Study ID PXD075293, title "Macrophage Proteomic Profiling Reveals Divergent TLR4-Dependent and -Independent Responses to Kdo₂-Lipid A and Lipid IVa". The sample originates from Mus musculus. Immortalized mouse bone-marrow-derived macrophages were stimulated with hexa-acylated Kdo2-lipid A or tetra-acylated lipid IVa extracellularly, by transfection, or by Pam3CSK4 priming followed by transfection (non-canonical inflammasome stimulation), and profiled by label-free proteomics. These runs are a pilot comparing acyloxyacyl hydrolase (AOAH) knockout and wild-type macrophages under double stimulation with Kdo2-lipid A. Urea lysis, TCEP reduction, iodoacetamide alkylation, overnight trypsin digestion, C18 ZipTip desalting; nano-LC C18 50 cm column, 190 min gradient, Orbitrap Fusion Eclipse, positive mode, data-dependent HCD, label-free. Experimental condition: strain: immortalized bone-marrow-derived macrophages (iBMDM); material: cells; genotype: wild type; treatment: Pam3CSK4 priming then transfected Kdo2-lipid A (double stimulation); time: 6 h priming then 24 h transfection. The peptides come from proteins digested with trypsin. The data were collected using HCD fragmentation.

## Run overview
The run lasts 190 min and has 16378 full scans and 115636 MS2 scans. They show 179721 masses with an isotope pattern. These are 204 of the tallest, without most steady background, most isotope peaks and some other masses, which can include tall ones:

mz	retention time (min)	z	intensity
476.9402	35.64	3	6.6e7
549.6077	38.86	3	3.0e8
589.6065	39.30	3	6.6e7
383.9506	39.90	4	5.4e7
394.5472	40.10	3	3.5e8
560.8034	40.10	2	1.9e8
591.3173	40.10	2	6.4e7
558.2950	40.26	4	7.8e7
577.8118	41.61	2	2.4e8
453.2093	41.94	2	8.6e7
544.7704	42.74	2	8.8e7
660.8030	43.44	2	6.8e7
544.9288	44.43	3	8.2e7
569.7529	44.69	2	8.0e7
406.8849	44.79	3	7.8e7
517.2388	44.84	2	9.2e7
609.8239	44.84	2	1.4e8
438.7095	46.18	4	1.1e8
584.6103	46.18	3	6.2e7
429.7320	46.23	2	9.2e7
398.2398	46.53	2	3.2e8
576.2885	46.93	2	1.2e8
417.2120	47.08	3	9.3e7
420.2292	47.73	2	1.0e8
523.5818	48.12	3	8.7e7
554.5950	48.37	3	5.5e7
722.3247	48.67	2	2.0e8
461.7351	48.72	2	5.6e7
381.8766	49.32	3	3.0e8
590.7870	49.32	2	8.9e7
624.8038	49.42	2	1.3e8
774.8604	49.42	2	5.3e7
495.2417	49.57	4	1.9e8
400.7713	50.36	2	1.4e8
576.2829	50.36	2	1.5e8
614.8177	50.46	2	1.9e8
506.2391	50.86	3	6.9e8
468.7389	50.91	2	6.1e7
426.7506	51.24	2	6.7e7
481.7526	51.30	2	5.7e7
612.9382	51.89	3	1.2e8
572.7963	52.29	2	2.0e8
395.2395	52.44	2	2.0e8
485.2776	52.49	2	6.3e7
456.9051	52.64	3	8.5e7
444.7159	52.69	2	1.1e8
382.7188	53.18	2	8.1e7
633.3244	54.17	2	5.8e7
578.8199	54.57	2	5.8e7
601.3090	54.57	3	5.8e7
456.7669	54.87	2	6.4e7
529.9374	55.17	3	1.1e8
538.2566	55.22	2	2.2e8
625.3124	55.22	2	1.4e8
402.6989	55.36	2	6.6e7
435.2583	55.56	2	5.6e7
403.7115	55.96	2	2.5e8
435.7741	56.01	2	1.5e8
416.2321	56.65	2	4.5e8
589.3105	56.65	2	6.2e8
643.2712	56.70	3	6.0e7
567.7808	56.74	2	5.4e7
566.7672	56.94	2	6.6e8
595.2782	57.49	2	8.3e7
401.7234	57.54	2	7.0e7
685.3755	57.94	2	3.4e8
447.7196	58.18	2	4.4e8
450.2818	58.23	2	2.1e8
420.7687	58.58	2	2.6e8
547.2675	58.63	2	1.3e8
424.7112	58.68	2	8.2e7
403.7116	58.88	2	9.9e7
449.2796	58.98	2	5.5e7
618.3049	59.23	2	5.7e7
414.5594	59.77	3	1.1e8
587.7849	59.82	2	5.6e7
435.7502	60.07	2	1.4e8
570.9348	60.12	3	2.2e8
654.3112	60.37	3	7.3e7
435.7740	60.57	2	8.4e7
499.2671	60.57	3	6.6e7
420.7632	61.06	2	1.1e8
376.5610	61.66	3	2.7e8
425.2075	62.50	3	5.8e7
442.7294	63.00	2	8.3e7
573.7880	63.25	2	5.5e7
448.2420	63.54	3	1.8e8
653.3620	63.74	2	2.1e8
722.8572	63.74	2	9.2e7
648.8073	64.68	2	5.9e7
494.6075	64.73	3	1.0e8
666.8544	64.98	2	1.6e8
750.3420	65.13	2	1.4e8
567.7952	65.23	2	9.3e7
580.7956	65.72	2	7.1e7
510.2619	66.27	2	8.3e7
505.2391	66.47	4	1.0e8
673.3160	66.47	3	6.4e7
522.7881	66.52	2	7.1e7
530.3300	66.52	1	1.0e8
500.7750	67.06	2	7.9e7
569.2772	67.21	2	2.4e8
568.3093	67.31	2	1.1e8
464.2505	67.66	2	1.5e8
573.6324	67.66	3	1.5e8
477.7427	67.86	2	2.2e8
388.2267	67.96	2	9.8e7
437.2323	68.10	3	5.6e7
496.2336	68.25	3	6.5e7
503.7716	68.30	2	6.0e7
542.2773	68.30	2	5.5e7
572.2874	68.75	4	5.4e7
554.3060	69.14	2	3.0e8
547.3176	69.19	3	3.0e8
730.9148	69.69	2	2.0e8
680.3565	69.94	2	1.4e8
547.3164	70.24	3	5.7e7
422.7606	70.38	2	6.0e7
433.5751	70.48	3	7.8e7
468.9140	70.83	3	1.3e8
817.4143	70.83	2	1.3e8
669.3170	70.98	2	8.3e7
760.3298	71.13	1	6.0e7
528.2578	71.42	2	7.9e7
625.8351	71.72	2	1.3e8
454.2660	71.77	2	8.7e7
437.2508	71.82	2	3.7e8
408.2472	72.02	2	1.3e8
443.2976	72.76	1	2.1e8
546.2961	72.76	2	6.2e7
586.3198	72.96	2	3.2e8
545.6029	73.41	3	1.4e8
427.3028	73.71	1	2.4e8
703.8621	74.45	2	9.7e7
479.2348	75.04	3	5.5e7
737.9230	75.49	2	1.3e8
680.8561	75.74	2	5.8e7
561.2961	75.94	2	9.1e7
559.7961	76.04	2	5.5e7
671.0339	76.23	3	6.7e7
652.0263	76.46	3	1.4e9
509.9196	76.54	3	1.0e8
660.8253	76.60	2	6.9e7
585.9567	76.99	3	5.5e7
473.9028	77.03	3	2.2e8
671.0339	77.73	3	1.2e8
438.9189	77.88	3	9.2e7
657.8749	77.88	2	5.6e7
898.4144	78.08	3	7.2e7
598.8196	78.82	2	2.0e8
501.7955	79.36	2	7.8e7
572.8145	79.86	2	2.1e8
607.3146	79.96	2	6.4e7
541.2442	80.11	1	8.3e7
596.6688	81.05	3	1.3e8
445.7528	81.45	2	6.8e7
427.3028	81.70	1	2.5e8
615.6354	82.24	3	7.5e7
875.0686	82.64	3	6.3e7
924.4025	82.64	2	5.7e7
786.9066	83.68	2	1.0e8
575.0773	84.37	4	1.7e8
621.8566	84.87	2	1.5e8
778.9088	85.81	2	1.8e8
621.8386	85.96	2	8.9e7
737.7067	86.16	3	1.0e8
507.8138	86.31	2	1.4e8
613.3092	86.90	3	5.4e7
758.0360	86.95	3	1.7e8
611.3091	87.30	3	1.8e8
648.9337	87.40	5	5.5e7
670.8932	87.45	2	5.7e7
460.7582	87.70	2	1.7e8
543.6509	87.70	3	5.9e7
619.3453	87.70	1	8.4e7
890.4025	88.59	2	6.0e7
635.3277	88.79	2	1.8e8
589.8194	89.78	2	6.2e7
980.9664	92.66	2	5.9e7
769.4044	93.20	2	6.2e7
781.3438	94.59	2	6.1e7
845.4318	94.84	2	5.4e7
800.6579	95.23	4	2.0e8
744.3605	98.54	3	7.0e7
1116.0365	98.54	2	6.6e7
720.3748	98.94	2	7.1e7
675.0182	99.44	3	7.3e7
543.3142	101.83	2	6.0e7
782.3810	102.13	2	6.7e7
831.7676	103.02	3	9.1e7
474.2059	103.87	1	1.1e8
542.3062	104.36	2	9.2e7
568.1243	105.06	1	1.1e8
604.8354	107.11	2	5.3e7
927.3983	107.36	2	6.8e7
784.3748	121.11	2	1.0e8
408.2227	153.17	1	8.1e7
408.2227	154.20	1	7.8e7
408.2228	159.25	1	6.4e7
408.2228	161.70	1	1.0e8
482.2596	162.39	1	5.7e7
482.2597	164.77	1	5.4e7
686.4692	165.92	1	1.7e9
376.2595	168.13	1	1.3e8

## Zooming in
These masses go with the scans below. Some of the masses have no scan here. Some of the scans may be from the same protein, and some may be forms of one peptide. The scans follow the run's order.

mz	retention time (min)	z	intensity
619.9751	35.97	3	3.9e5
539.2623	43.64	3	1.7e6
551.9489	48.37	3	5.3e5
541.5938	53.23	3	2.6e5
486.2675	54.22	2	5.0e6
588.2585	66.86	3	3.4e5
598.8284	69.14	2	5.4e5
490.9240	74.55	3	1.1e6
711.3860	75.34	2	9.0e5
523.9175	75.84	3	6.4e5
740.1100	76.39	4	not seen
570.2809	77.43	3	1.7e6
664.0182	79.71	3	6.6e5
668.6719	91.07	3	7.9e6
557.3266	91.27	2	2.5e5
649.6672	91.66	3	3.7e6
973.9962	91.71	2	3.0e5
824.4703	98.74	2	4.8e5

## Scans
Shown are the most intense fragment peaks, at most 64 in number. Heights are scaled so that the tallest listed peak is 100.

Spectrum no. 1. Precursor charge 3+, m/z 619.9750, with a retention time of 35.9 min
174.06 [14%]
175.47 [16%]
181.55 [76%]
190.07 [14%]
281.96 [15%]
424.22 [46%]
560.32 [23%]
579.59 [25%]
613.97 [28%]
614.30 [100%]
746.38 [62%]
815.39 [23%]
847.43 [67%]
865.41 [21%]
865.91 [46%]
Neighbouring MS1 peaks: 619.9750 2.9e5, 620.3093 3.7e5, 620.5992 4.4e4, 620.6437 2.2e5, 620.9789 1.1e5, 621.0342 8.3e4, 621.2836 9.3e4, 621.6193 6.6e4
Peak labels: 424.22 is y7++, 560.32 is y4, 613.97 is precursor-H2O+++, 614.30 is precursor-NH3+++, 746.38 is y6, 847.43 is y7, 865.41 is y16++
Candidate peptides: {"KTGQAAGFSYTDANK[+57.0215]NK": 0.30, "something else": 0.70}
Source protein: Cytochrome c, somatic (Cycs, P62897), if the peptide is right

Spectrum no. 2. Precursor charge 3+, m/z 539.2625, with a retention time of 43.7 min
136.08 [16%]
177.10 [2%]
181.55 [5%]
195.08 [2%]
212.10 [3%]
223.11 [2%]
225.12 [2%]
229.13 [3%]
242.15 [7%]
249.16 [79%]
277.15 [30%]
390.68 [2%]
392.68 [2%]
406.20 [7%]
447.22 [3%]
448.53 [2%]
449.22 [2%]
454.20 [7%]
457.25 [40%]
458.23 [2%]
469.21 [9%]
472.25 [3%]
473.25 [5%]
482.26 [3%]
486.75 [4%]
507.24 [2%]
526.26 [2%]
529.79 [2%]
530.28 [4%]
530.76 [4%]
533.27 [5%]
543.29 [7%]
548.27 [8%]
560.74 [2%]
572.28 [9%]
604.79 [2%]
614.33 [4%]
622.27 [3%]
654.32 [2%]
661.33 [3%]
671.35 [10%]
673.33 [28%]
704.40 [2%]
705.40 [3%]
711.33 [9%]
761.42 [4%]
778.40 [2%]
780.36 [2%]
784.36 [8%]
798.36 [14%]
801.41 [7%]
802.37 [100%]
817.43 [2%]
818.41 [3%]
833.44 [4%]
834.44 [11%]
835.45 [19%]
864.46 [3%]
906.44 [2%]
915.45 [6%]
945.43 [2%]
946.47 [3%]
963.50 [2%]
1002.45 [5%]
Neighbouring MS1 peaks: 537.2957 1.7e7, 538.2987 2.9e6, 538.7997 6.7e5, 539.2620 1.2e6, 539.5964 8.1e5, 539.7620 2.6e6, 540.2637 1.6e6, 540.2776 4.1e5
Peak labels: 136.08 is Y immonium, 390.68 is y7-H2O++, 447.22 is y4, 472.25 is b4, 526.26 is b5-NH3, 543.29 is b5, 548.27 is y5, 614.33 is b6, 654.32 is b7-NH3, 671.35 is b7, 711.33 is y6, 798.36 is y7, 818.41 is b8, 945.43 is y8, 1002.45 is y9
Candidate peptides: {"[+57.0215]-KTGQAAGFSYTDANK": 0.40, "K[+57.0215]TGQAAGFSYTDANK": 0.30, "something else": 0.30}
The fragments leave the site open.
Source protein: Cytochrome c, somatic (Cycs, P62897), if the peptide is right

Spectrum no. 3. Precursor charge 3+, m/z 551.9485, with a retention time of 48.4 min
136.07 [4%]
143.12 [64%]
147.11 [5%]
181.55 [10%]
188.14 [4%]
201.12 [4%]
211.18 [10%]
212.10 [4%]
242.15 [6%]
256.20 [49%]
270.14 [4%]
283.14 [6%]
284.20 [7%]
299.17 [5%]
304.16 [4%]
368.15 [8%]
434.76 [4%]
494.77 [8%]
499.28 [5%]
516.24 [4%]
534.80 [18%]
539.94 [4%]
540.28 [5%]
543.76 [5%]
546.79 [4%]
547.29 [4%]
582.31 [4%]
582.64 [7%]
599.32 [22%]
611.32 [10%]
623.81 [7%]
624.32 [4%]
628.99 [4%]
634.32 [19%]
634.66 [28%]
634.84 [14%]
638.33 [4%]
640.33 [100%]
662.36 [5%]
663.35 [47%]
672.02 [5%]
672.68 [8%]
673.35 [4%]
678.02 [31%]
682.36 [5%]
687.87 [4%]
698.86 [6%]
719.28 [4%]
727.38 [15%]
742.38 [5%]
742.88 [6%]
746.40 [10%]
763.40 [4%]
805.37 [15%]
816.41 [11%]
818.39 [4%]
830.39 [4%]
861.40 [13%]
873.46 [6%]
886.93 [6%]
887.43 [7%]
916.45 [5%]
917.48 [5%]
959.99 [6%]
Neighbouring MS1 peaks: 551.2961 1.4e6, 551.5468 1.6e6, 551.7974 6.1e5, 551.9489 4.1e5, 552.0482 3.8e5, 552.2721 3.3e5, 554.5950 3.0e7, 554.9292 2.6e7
Peak labels: 368.15 is b5-H2O, 434.76 is y9++, 499.28 is y10++, 534.80 is y11++, 599.32 is y12++, 634.84 is y13++, 663.35 is y14++, 698.86 is y15++, 727.38 is y16++
Candidate peptides: {"EAGAGAEAEAGAARPLGR": 0.90}
Source protein: Nuclear protein localization protein 4 homolog (Nploc4, A0A991EQV5)

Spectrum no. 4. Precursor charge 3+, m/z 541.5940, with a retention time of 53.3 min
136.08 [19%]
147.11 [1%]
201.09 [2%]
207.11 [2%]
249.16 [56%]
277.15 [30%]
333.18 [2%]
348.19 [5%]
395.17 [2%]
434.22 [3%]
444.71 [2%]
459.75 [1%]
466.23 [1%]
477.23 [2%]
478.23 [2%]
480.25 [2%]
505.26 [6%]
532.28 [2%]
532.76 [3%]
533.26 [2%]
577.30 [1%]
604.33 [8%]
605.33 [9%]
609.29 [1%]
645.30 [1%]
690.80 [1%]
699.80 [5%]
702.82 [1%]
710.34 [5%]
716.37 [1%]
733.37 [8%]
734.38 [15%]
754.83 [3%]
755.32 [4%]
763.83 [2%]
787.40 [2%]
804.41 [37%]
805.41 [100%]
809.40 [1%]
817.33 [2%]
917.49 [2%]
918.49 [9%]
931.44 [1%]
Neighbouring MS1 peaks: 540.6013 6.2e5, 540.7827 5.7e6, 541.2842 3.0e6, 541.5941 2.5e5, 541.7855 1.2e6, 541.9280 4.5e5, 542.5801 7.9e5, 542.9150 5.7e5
Peak labels: none made
Candidate peptides: not identified

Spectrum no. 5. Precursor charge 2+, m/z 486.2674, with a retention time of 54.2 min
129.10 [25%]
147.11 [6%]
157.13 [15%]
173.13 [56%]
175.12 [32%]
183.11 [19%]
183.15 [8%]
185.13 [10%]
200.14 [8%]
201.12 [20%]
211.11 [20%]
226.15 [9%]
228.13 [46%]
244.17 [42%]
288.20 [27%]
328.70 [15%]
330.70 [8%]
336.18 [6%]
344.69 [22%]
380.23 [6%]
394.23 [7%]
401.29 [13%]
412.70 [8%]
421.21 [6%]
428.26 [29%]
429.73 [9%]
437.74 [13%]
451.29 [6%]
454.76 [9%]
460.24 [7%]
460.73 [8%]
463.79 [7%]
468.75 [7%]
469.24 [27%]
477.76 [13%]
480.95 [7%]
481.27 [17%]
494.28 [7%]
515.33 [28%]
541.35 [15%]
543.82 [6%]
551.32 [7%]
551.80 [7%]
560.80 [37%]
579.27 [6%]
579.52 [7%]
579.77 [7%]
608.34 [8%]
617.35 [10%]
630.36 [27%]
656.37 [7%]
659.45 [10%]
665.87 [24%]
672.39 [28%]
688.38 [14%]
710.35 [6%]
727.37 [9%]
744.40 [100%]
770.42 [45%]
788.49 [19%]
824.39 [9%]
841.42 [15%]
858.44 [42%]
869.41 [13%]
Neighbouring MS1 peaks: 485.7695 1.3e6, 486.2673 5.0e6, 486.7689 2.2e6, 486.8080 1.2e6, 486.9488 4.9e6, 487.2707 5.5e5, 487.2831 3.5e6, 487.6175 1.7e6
Peak labels: 175.12 is y1, 200.14 is a2, 211.11 is b2-NH3, 228.13 is b2, 288.20 is y2, 401.29 is y3, 421.21 is y7-NH3++, 429.73 is y7++, 477.76 is precursor-NH3++, 515.33 is y4, 630.36 is y5, 727.37 is y6-NH3, 744.40 is y6, 841.42 is y7-NH3, 858.44 is y7
Candidate peptides: {"LNNDNLLR": 0.99}
Source protein: F-actin-capping protein subunit alpha-2 (Capza2, P47754) (or a close relative)

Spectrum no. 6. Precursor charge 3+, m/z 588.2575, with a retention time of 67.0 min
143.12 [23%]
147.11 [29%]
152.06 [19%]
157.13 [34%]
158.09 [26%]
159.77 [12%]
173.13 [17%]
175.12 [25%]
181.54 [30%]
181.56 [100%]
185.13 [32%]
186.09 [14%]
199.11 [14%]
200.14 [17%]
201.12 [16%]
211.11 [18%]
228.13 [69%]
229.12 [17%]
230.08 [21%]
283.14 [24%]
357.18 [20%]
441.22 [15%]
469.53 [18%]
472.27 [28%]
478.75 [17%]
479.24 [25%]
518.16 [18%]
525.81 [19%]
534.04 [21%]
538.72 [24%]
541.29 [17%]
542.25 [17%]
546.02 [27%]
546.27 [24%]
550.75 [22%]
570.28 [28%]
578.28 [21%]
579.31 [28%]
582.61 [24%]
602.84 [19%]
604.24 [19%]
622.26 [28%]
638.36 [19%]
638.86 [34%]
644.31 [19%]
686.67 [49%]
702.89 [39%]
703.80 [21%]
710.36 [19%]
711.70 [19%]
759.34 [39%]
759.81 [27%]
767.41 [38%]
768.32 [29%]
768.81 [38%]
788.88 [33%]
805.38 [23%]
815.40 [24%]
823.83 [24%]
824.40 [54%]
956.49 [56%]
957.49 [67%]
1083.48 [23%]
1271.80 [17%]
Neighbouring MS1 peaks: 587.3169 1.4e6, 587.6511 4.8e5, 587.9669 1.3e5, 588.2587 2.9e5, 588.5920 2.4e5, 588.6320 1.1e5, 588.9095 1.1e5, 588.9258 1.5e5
Peak labels: 147.11 is y1, 200.14 is a2, 211.11 is b2-NH3, 228.13 is b2, 357.18 is b3, 441.22 is y3, 469.53 is y10+++, 542.25 is y8++, 578.28 is y4, 622.26 is y9++, 703.80 is y10++, 768.32 is y11++, 768.81 is y11++ 13C, 823.83 is y12-NH3++, 1083.48 is y8
Candidate peptides: {"VQEYC[+57.0215]YDNIHFM[+15.9949]K": 0.99}
Source protein: eIF5-mimic protein 1 (Bzw2, Q91VK1)

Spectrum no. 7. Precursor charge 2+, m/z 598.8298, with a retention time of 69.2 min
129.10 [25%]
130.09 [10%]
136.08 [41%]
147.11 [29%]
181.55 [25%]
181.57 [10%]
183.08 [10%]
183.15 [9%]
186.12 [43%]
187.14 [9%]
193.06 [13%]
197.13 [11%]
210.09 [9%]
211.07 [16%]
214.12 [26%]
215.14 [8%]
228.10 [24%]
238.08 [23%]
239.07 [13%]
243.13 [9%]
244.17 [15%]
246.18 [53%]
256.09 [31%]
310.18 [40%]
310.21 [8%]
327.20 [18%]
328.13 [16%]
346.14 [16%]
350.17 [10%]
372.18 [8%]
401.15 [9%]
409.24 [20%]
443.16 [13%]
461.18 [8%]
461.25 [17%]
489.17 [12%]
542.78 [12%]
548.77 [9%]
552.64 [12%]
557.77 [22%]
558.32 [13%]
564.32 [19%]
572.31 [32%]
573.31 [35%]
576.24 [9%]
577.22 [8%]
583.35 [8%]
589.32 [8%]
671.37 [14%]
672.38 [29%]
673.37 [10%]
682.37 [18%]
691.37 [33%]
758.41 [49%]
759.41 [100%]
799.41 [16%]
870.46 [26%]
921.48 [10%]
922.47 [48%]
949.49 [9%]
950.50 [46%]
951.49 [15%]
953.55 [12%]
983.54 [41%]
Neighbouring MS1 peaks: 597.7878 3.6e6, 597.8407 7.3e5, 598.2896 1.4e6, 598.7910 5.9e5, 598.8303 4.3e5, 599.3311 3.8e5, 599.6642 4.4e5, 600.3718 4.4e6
Peak labels: 129.10 is y1-H2O, 130.09 is y1-NH3, 147.11 is y1, 186.12 is a2, 214.12 is b2, 244.17 is y2, 310.18 is b3-NH3, 327.20 is b3, 583.35 is y5, 870.46 is y8, 983.54 is y9
Candidate peptides: {"NVLASEPEIPK": 0.99}
Source protein: Adenylate kinase 2, mitochondrial (Ak2, Q9WTP6)

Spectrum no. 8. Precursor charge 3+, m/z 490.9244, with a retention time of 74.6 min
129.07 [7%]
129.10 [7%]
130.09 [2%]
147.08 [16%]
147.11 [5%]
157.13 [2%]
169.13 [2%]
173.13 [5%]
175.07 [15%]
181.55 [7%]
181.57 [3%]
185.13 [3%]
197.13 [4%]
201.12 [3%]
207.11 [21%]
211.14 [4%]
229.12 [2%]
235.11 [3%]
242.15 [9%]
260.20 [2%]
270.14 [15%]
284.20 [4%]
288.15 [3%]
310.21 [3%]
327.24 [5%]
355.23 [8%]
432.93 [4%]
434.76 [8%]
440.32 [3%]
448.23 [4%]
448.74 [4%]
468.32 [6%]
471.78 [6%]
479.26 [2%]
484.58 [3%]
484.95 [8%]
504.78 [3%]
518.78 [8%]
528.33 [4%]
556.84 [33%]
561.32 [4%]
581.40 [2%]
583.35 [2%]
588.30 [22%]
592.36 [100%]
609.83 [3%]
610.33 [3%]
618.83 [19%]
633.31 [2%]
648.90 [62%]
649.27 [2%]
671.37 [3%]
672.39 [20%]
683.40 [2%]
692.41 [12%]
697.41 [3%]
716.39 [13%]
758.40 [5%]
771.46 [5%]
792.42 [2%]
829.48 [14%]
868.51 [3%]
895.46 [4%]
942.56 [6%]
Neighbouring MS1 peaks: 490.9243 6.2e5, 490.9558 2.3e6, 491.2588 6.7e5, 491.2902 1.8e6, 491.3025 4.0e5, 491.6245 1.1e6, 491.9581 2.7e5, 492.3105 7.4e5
Peak labels: 129.10 is y1-H2O, 130.09 is y1-NH3, 147.11 is y1, 207.11 is a2, 235.11 is b2, 260.20 is y2, 448.23 is y8++, 448.74 is y8++ 13C, 504.78 is y9++, 561.32 is y10++, 609.83 is y11-H2O++, 610.33 is y11-H2O++ 13C, 618.83 is y11++, 671.37 is y6, 758.40 is y7, 895.46 is y8
Candidate peptides: {"SFDLIHSPQGELK": 0.90}
Source protein: WD repeat-containing protein 3 (Wdr3, Q8BHB4)
Looks chimeric with: SSIAGLLLKPTNEK, charge 3, m/z 490.96; its peaks: 175.07 is b2, 288.15 is b3, 588.30 is y5, 716.39 is y6, 829.48 is y7, 942.56 is y8

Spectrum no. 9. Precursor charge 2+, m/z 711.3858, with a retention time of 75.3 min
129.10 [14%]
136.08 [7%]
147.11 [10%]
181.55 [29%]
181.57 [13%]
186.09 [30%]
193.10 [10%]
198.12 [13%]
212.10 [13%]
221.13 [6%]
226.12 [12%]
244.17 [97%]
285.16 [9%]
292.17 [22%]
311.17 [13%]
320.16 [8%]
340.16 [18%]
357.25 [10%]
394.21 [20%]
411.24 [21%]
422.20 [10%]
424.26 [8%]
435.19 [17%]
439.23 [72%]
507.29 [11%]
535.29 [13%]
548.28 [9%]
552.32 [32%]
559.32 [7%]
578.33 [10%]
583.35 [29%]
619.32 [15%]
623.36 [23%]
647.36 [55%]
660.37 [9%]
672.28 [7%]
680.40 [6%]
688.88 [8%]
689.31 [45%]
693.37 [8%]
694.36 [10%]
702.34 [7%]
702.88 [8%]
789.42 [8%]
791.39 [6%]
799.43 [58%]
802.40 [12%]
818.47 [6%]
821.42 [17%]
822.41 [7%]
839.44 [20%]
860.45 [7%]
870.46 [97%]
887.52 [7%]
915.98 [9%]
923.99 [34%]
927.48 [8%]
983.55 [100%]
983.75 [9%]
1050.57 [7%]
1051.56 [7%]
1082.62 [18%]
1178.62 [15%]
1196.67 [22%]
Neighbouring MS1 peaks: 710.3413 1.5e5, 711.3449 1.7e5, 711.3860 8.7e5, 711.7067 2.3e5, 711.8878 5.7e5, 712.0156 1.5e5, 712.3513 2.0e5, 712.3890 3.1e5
Against scan 7, the neutral mass is about 225.11 Da heavier. The peaks in common include that scan's y1, y2, y5, y8 and y9. Shifted by that mass: that scan's b2 to 439.23 (b4 here), b3 to 552.32 (b5 here).
Peak labels: 129.10 is y1-H2O, 147.11 is y1, 198.12 is a2, 212.10 is internal-PN, 226.12 is b2, 244.17 is y2, 311.17 is internal-PNV, 340.16 is b3, 357.25 is y3, 411.24 is a4, 422.20 is b4-NH3, 424.26 is internal-PNVL, 439.23 is b4, 535.29 is b5-NH3, 552.32 is b5, 583.35 is y5, 623.36 is b6, 647.36 is y12++, 693.37 is b7-NH3, 702.88 is precursor-NH3++, 799.43 is y7, 821.42 is b8-H2O, 822.41 is b8-NH3, 839.44 is b8, 870.46 is y8, 983.55 is y9, 1082.62 is y10, 1178.62 is b11, 1196.67 is y11
Candidate peptides: {"[+57.0215]-APNVLASEPEIPK": 0.65, "something else": 0.35}
Source protein: Adenylate kinase 2, mitochondrial (Ak2, Q9WTP6), if the peptide is right

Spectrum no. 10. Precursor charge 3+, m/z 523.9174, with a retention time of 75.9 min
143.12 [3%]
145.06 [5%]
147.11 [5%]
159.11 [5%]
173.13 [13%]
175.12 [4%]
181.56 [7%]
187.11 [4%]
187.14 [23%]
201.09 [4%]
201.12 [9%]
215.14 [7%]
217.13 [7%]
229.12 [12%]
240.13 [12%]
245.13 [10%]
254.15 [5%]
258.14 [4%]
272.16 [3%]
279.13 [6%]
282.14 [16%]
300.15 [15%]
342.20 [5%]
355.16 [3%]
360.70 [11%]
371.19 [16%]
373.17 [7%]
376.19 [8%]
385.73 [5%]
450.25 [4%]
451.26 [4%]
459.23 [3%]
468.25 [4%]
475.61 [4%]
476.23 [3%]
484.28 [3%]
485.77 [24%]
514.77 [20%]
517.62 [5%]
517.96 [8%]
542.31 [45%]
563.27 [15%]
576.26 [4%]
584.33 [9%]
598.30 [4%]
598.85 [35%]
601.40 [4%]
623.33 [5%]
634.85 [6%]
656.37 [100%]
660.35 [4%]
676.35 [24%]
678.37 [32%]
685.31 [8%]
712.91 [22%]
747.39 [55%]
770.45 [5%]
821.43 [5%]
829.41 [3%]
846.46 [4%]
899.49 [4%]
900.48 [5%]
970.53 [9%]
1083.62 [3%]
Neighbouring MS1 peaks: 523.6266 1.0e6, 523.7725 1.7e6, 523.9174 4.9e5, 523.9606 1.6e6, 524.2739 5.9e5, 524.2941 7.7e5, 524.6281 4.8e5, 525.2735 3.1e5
Peak labels: 173.13 is a2, 175.12 is y1, 201.12 is b2, 451.26 is y3, 576.26 is y9++, 598.30 is y4, 685.31 is y11++
Candidate peptides: {"SLFAHDDSVM[+15.9949]YLR": 0.90}
Source protein: WD repeat-containing protein 3 (Wdr3, Q8BHB4)

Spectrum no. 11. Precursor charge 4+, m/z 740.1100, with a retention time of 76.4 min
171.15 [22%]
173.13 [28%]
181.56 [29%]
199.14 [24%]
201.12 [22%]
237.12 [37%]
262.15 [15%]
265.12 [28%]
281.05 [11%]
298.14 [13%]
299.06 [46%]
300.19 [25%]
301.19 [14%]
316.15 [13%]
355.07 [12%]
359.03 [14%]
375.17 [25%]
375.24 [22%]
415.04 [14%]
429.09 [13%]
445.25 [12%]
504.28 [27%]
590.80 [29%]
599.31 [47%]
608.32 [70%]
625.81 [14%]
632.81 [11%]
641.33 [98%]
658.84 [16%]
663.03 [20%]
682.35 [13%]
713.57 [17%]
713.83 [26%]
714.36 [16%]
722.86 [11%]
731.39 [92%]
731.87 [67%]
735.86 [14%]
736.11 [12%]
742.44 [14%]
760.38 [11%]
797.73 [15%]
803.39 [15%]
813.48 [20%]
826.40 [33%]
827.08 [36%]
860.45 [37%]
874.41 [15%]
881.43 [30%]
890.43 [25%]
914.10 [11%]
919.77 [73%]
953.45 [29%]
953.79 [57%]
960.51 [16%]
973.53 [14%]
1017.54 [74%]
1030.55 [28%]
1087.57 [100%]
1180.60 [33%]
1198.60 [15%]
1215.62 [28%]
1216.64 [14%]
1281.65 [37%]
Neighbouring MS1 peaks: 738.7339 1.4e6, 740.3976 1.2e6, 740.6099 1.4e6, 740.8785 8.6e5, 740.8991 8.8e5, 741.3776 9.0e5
Peak labels: 173.13 is a2, 201.12 is b2, 298.14 is b3-H2O, 316.15 is b3, 599.31 is y5-NH3, 625.81 is y11++, 682.35 is y12++, 735.86 is precursor-NH3++++, 736.11 is precursor-NH3++++ 13C, 760.38 is y20+++, 803.39 is y21+++, 826.40 is y15++, 827.08 is y22+++, 881.43 is y23+++, 890.43 is y16++, 919.77 is y24+++, 953.45 is y25+++, 953.79 is y25+++ 13C
Candidate peptides: {"VTDYAEEKEIQSSNLETAM[+15.9949]SVIGDRR": 0.90}
Source protein: Huntingtin-interacting protein K (Hypk, Q9CR41)
Looks chimeric with: VVTYGM[+15.9949]ANLLTGPK, charge 2, m/z 740.40; its peaks: 199.14 is b2, 300.19 is b3, 301.19 is y3, 742.44 is y7, 813.48 is y8, 960.51 is y9, 1017.54 is y10, 1180.60 is y11, 1281.65 is y12

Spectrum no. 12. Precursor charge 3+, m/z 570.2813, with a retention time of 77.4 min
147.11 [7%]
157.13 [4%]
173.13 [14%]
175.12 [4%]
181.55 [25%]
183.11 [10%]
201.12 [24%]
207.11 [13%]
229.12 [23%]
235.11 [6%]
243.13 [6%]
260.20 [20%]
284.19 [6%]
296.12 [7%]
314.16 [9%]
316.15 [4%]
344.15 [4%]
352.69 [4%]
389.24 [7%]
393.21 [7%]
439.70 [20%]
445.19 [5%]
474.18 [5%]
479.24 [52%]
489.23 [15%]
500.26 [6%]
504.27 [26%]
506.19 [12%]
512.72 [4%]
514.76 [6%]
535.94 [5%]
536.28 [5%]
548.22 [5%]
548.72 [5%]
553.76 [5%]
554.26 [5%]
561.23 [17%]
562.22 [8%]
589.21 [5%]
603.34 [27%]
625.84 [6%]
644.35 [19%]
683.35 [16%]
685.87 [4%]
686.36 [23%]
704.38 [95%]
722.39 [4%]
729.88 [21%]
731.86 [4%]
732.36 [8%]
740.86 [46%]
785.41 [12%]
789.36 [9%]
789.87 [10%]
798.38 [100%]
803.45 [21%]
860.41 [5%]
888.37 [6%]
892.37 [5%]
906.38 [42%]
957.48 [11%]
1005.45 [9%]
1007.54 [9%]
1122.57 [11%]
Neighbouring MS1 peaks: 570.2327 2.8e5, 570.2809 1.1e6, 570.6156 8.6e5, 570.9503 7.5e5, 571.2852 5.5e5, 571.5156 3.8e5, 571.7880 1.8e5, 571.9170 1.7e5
Peak labels: 147.11 is y1, 201.12 is a2, 229.12 is b2, 243.13 is internal-EL, 260.20 is y2, 316.15 is a3, 344.15 is b3, 352.69 is y6++, 389.24 is y3, 445.19 is internal-TVDE, 474.18 is internal-DDDK, 504.27 is y4, 553.76 is b10++, 554.26 is b10++ 13C, 603.34 is y5, 625.84 is y11++, 683.35 is y12++, 704.38 is y6, 731.86 is y13-H2O++, 740.86 is y13++, 789.36 is y14-H2O++, 789.87 is y14-NH3++, 798.38 is y14++, 803.45 is y7, 888.37 is b8-H2O, 906.38 is b8, 1005.45 is b9, 1007.54 is y9, 1122.57 is y10
Candidate peptides: {"IDDDKDGFVTVDELK": 0.99}
Source protein: Calumenin (Calu, O35887)

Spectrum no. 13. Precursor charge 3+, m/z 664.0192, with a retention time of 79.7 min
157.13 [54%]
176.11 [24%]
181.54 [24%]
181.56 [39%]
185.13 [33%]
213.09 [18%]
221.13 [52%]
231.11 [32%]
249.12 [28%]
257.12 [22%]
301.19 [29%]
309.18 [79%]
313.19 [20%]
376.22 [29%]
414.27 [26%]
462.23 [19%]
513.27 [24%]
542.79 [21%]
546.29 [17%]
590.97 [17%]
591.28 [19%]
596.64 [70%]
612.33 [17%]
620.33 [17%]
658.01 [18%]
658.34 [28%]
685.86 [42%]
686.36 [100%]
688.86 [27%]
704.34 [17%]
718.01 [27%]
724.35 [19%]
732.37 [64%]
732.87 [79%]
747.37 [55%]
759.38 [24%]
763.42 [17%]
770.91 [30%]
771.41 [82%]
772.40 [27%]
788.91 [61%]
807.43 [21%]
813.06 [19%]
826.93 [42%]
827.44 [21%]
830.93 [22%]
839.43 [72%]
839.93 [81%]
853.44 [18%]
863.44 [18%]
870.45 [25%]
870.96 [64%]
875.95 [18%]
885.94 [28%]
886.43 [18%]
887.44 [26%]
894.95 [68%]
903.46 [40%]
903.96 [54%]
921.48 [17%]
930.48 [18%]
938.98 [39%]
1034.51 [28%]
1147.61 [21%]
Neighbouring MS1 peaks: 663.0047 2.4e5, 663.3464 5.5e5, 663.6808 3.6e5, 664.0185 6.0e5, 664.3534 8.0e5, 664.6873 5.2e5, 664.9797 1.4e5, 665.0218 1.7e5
Peak labels: 157.13 is a2, 185.13 is b2, 313.19 is b3, 376.22 is y3, 513.27 is y4, 612.33 is y5, 658.01 is precursor-H2O+++, 658.34 is precursor-NH3+++, 688.86 is y11++, 732.37 is y12++, 732.87 is y12++ 13C, 759.38 is y6, 788.91 is y13++, 830.93 is y14-NH3++, 839.43 is y14++, 839.93 is y14++ 13C, 887.44 is y7, 894.95 is y15-NH3++, 903.46 is y15++, 903.96 is y15++ 13C, 930.48 is y16-NH3++, 938.98 is y16++, 1034.51 is y8, 1147.61 is y9
Candidate peptides: {"LAQTLSTQLFQM[+15.9949]VHTQK": 0.99}
Source protein: Arfaptin-1 (Arfip1, G5E8V9)

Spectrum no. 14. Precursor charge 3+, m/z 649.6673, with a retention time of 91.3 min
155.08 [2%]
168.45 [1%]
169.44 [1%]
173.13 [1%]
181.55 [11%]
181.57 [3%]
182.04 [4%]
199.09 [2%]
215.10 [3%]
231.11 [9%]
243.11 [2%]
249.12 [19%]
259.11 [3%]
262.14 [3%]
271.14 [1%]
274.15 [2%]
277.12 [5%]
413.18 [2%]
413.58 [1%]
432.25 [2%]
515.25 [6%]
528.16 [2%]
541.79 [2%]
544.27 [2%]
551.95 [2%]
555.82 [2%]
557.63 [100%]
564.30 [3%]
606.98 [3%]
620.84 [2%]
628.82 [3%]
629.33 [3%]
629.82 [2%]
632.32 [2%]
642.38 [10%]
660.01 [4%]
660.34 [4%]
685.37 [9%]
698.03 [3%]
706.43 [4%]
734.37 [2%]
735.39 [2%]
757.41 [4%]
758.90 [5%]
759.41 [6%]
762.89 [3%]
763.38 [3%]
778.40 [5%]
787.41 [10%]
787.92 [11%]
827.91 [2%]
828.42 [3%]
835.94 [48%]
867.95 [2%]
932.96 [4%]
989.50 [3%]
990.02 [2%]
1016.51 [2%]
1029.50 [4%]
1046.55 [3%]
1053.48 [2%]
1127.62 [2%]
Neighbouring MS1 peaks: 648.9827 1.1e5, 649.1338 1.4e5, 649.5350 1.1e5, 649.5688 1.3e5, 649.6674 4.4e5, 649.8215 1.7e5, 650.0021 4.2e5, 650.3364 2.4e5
Peak labels: 249.12 is a2, 259.11 is b2-H2O, 262.14 is y2, 277.12 is b2, 413.18 is b4-H2O, 432.25 is y4, 544.27 is internal-PGFLE, 557.63 is y15+++, 564.30 is y10++, 628.82 is y11++, 629.33 is y11++ 13C, 642.38 is y6, 685.37 is y12++, 757.41 is y7, 758.90 is y13++, 759.41 is y13++ 13C, 778.40 is y14-H2O++, 787.41 is y14++, 787.92 is y14++ 13C, 835.94 is y15++
Candidate peptides: {"EFPGFLENQKDPLAVDK": 0.99}
Source protein: Protein S100-A10 (S100a10, P08207)

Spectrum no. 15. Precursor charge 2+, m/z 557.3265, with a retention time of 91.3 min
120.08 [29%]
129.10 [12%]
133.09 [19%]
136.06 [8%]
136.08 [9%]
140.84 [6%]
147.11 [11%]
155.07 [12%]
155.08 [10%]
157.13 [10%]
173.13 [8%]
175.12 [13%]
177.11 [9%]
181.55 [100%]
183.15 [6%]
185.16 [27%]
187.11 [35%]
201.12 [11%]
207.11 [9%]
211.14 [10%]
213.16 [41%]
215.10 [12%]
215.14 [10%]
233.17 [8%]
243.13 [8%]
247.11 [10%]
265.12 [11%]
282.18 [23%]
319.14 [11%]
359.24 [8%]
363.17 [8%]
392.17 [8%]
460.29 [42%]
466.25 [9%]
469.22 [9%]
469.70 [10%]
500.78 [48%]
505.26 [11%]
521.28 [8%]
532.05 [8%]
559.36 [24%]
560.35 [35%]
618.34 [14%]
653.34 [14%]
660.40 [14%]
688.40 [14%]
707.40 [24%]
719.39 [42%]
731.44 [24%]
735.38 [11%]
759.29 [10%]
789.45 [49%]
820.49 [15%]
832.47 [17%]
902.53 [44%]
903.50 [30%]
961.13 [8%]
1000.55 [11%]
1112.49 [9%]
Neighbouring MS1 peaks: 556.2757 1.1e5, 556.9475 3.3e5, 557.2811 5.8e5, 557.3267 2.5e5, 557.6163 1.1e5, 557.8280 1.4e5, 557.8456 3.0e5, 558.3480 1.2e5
Peak labels: 175.12 is y1, 183.15 is a2, 211.14 is b2, 282.18 is b3, 392.17 is y3, 500.78 is y9++, 505.26 is y4, 618.34 is y5, 719.39 is y6, 832.47 is y7, 903.50 is y8, 1000.55 is y9
Candidate peptides: {"LPAITILGC[+57.0215]R": 0.99}
Source protein: Mannose-1-phosphate guanylyltransferase regulatory subunit alpha (Gmppa, Q922H4)

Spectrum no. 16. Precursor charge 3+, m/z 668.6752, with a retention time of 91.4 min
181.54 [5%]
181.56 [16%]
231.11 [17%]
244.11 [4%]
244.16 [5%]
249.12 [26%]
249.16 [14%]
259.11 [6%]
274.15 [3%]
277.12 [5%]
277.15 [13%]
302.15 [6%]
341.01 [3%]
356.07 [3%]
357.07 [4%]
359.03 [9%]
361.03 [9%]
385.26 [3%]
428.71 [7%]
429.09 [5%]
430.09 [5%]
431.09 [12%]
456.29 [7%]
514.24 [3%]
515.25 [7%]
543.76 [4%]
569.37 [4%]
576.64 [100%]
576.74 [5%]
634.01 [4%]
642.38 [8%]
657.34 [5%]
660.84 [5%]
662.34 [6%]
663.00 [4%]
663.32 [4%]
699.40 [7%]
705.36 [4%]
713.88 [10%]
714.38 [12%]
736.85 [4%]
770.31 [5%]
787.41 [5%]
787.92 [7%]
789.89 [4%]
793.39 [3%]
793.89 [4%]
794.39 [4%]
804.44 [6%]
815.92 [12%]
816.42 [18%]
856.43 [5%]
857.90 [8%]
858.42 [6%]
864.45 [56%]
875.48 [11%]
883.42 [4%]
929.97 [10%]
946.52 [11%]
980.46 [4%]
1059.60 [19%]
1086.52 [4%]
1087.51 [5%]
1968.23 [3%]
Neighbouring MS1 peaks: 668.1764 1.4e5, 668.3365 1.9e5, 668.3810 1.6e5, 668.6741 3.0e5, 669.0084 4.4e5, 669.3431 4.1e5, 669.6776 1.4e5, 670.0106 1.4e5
Peak labels: 249.12 is a2, 259.11 is b2-H2O, 277.12 is b2, 302.15 is internal-FPG, 576.64 is y15+++, 642.38 is y6, 657.34 is y11++, 663.00 is precursor-NH3+++, 705.36 is y12-NH3++, 713.88 is y12++, 714.38 is y12++ 13C, 787.41 is y13++, 815.92 is y14++, 816.42 is y14++ 13C, 864.45 is y15++
Candidate peptides: {"EFPGFLENQK[+57.0215]DPLAVDK": 0.15, "EFPGFLENQKDPLAVD[+57.0215]K": 0.10, "EFPGFLENQKD[+57.0215]PLAVDK": 0.05, "EFPGFLE[+57.0215]NQKDPLAVDK": 0.05, "something else": 0.65}
The fragments leave the site open.
Source protein: Protein S100-A10 (S100a10, P08207), if the peptide is right

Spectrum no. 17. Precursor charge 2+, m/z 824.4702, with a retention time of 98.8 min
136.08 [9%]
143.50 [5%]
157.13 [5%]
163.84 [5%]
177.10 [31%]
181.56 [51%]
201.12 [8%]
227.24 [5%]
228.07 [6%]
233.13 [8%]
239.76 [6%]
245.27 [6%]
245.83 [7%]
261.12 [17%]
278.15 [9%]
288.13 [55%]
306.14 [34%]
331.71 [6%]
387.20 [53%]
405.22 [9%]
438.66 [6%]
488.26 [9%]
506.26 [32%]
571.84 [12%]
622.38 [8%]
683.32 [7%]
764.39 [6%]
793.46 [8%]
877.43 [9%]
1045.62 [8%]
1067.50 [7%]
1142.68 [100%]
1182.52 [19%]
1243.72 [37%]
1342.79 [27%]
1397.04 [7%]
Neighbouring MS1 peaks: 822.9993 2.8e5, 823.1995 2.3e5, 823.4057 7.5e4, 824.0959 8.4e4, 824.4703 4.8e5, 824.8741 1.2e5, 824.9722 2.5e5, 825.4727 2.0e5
Peak labels: 177.10 is a1, 201.12 is internal-TV, 278.15 is a2, 288.13 is b2-H2O, 306.14 is b2, 387.20 is b3-H2O, 405.22 is b3, 506.26 is b4, 571.84 is y11++, 1045.62 is y10, 1142.68 is y11, 1243.72 is y12, 1342.79 is y13
Candidate peptides: {"[+57.0215]-FTVTPSTTQVVGILK": 0.35, "something else": 0.65}
Source protein: F-actin-capping protein subunit alpha-2 (Capza2, P47754), if the peptide is right

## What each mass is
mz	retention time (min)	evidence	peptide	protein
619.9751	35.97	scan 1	KTGQAAGFSYTDANK[+57.0215]NK (only a guess)	Cycs, if the peptide is right
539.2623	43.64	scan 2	[+57.0215]-KTGQAAGFSYTDANK (only a guess)	Cycs, if the peptide is right
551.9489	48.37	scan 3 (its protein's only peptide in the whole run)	EAGAGAEAEAGAARPLGR	Nploc4 (rests on one peptide)
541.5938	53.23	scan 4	unknown	-
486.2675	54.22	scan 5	LNNDNLLR	Capza2 (or a close relative)
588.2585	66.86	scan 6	VQEYC[+57.0215]YDNIHFM[+15.9949]K	Bzw2
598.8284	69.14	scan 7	NVLASEPEIPK	Ak2
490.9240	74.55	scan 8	SFDLIHSPQGELK	Wdr3
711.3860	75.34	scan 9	[+57.0215]-APNVLASEPEIPK (uncertain)	Ak2, if the peptide is right
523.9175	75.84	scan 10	SLFAHDDSVM[+15.9949]YLR	Wdr3
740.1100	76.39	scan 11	VTDYAEEKEIQSSNLETAM[+15.9949]SVIGDRR	Hypk
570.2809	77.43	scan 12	IDDDKDGFVTVDELK	Calu
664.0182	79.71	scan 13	LAQTLSTQLFQM[+15.9949]VHTQK	Arfip1
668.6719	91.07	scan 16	EFPGFLENQK[+57.0215]DPLAVDK (only a guess)	S100a10, if the peptide is right
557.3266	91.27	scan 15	LPAITILGC[+57.0215]R	Gmppa
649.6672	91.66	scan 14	EFPGFLENQKDPLAVDK	S100a10
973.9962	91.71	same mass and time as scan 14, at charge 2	EFPGFLENQKDPLAVDK	S100a10
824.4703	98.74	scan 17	[+57.0215]-FTVTPSTTQVVGILK (only a guess)	Capza2, if the peptide is right

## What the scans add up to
- Scans 8 and 10: 2 peptides of WD repeat-containing protein 3 (Wdr3, Q8BHB4). These scans cover residues 366-378 and 627-639 of its 942 residues.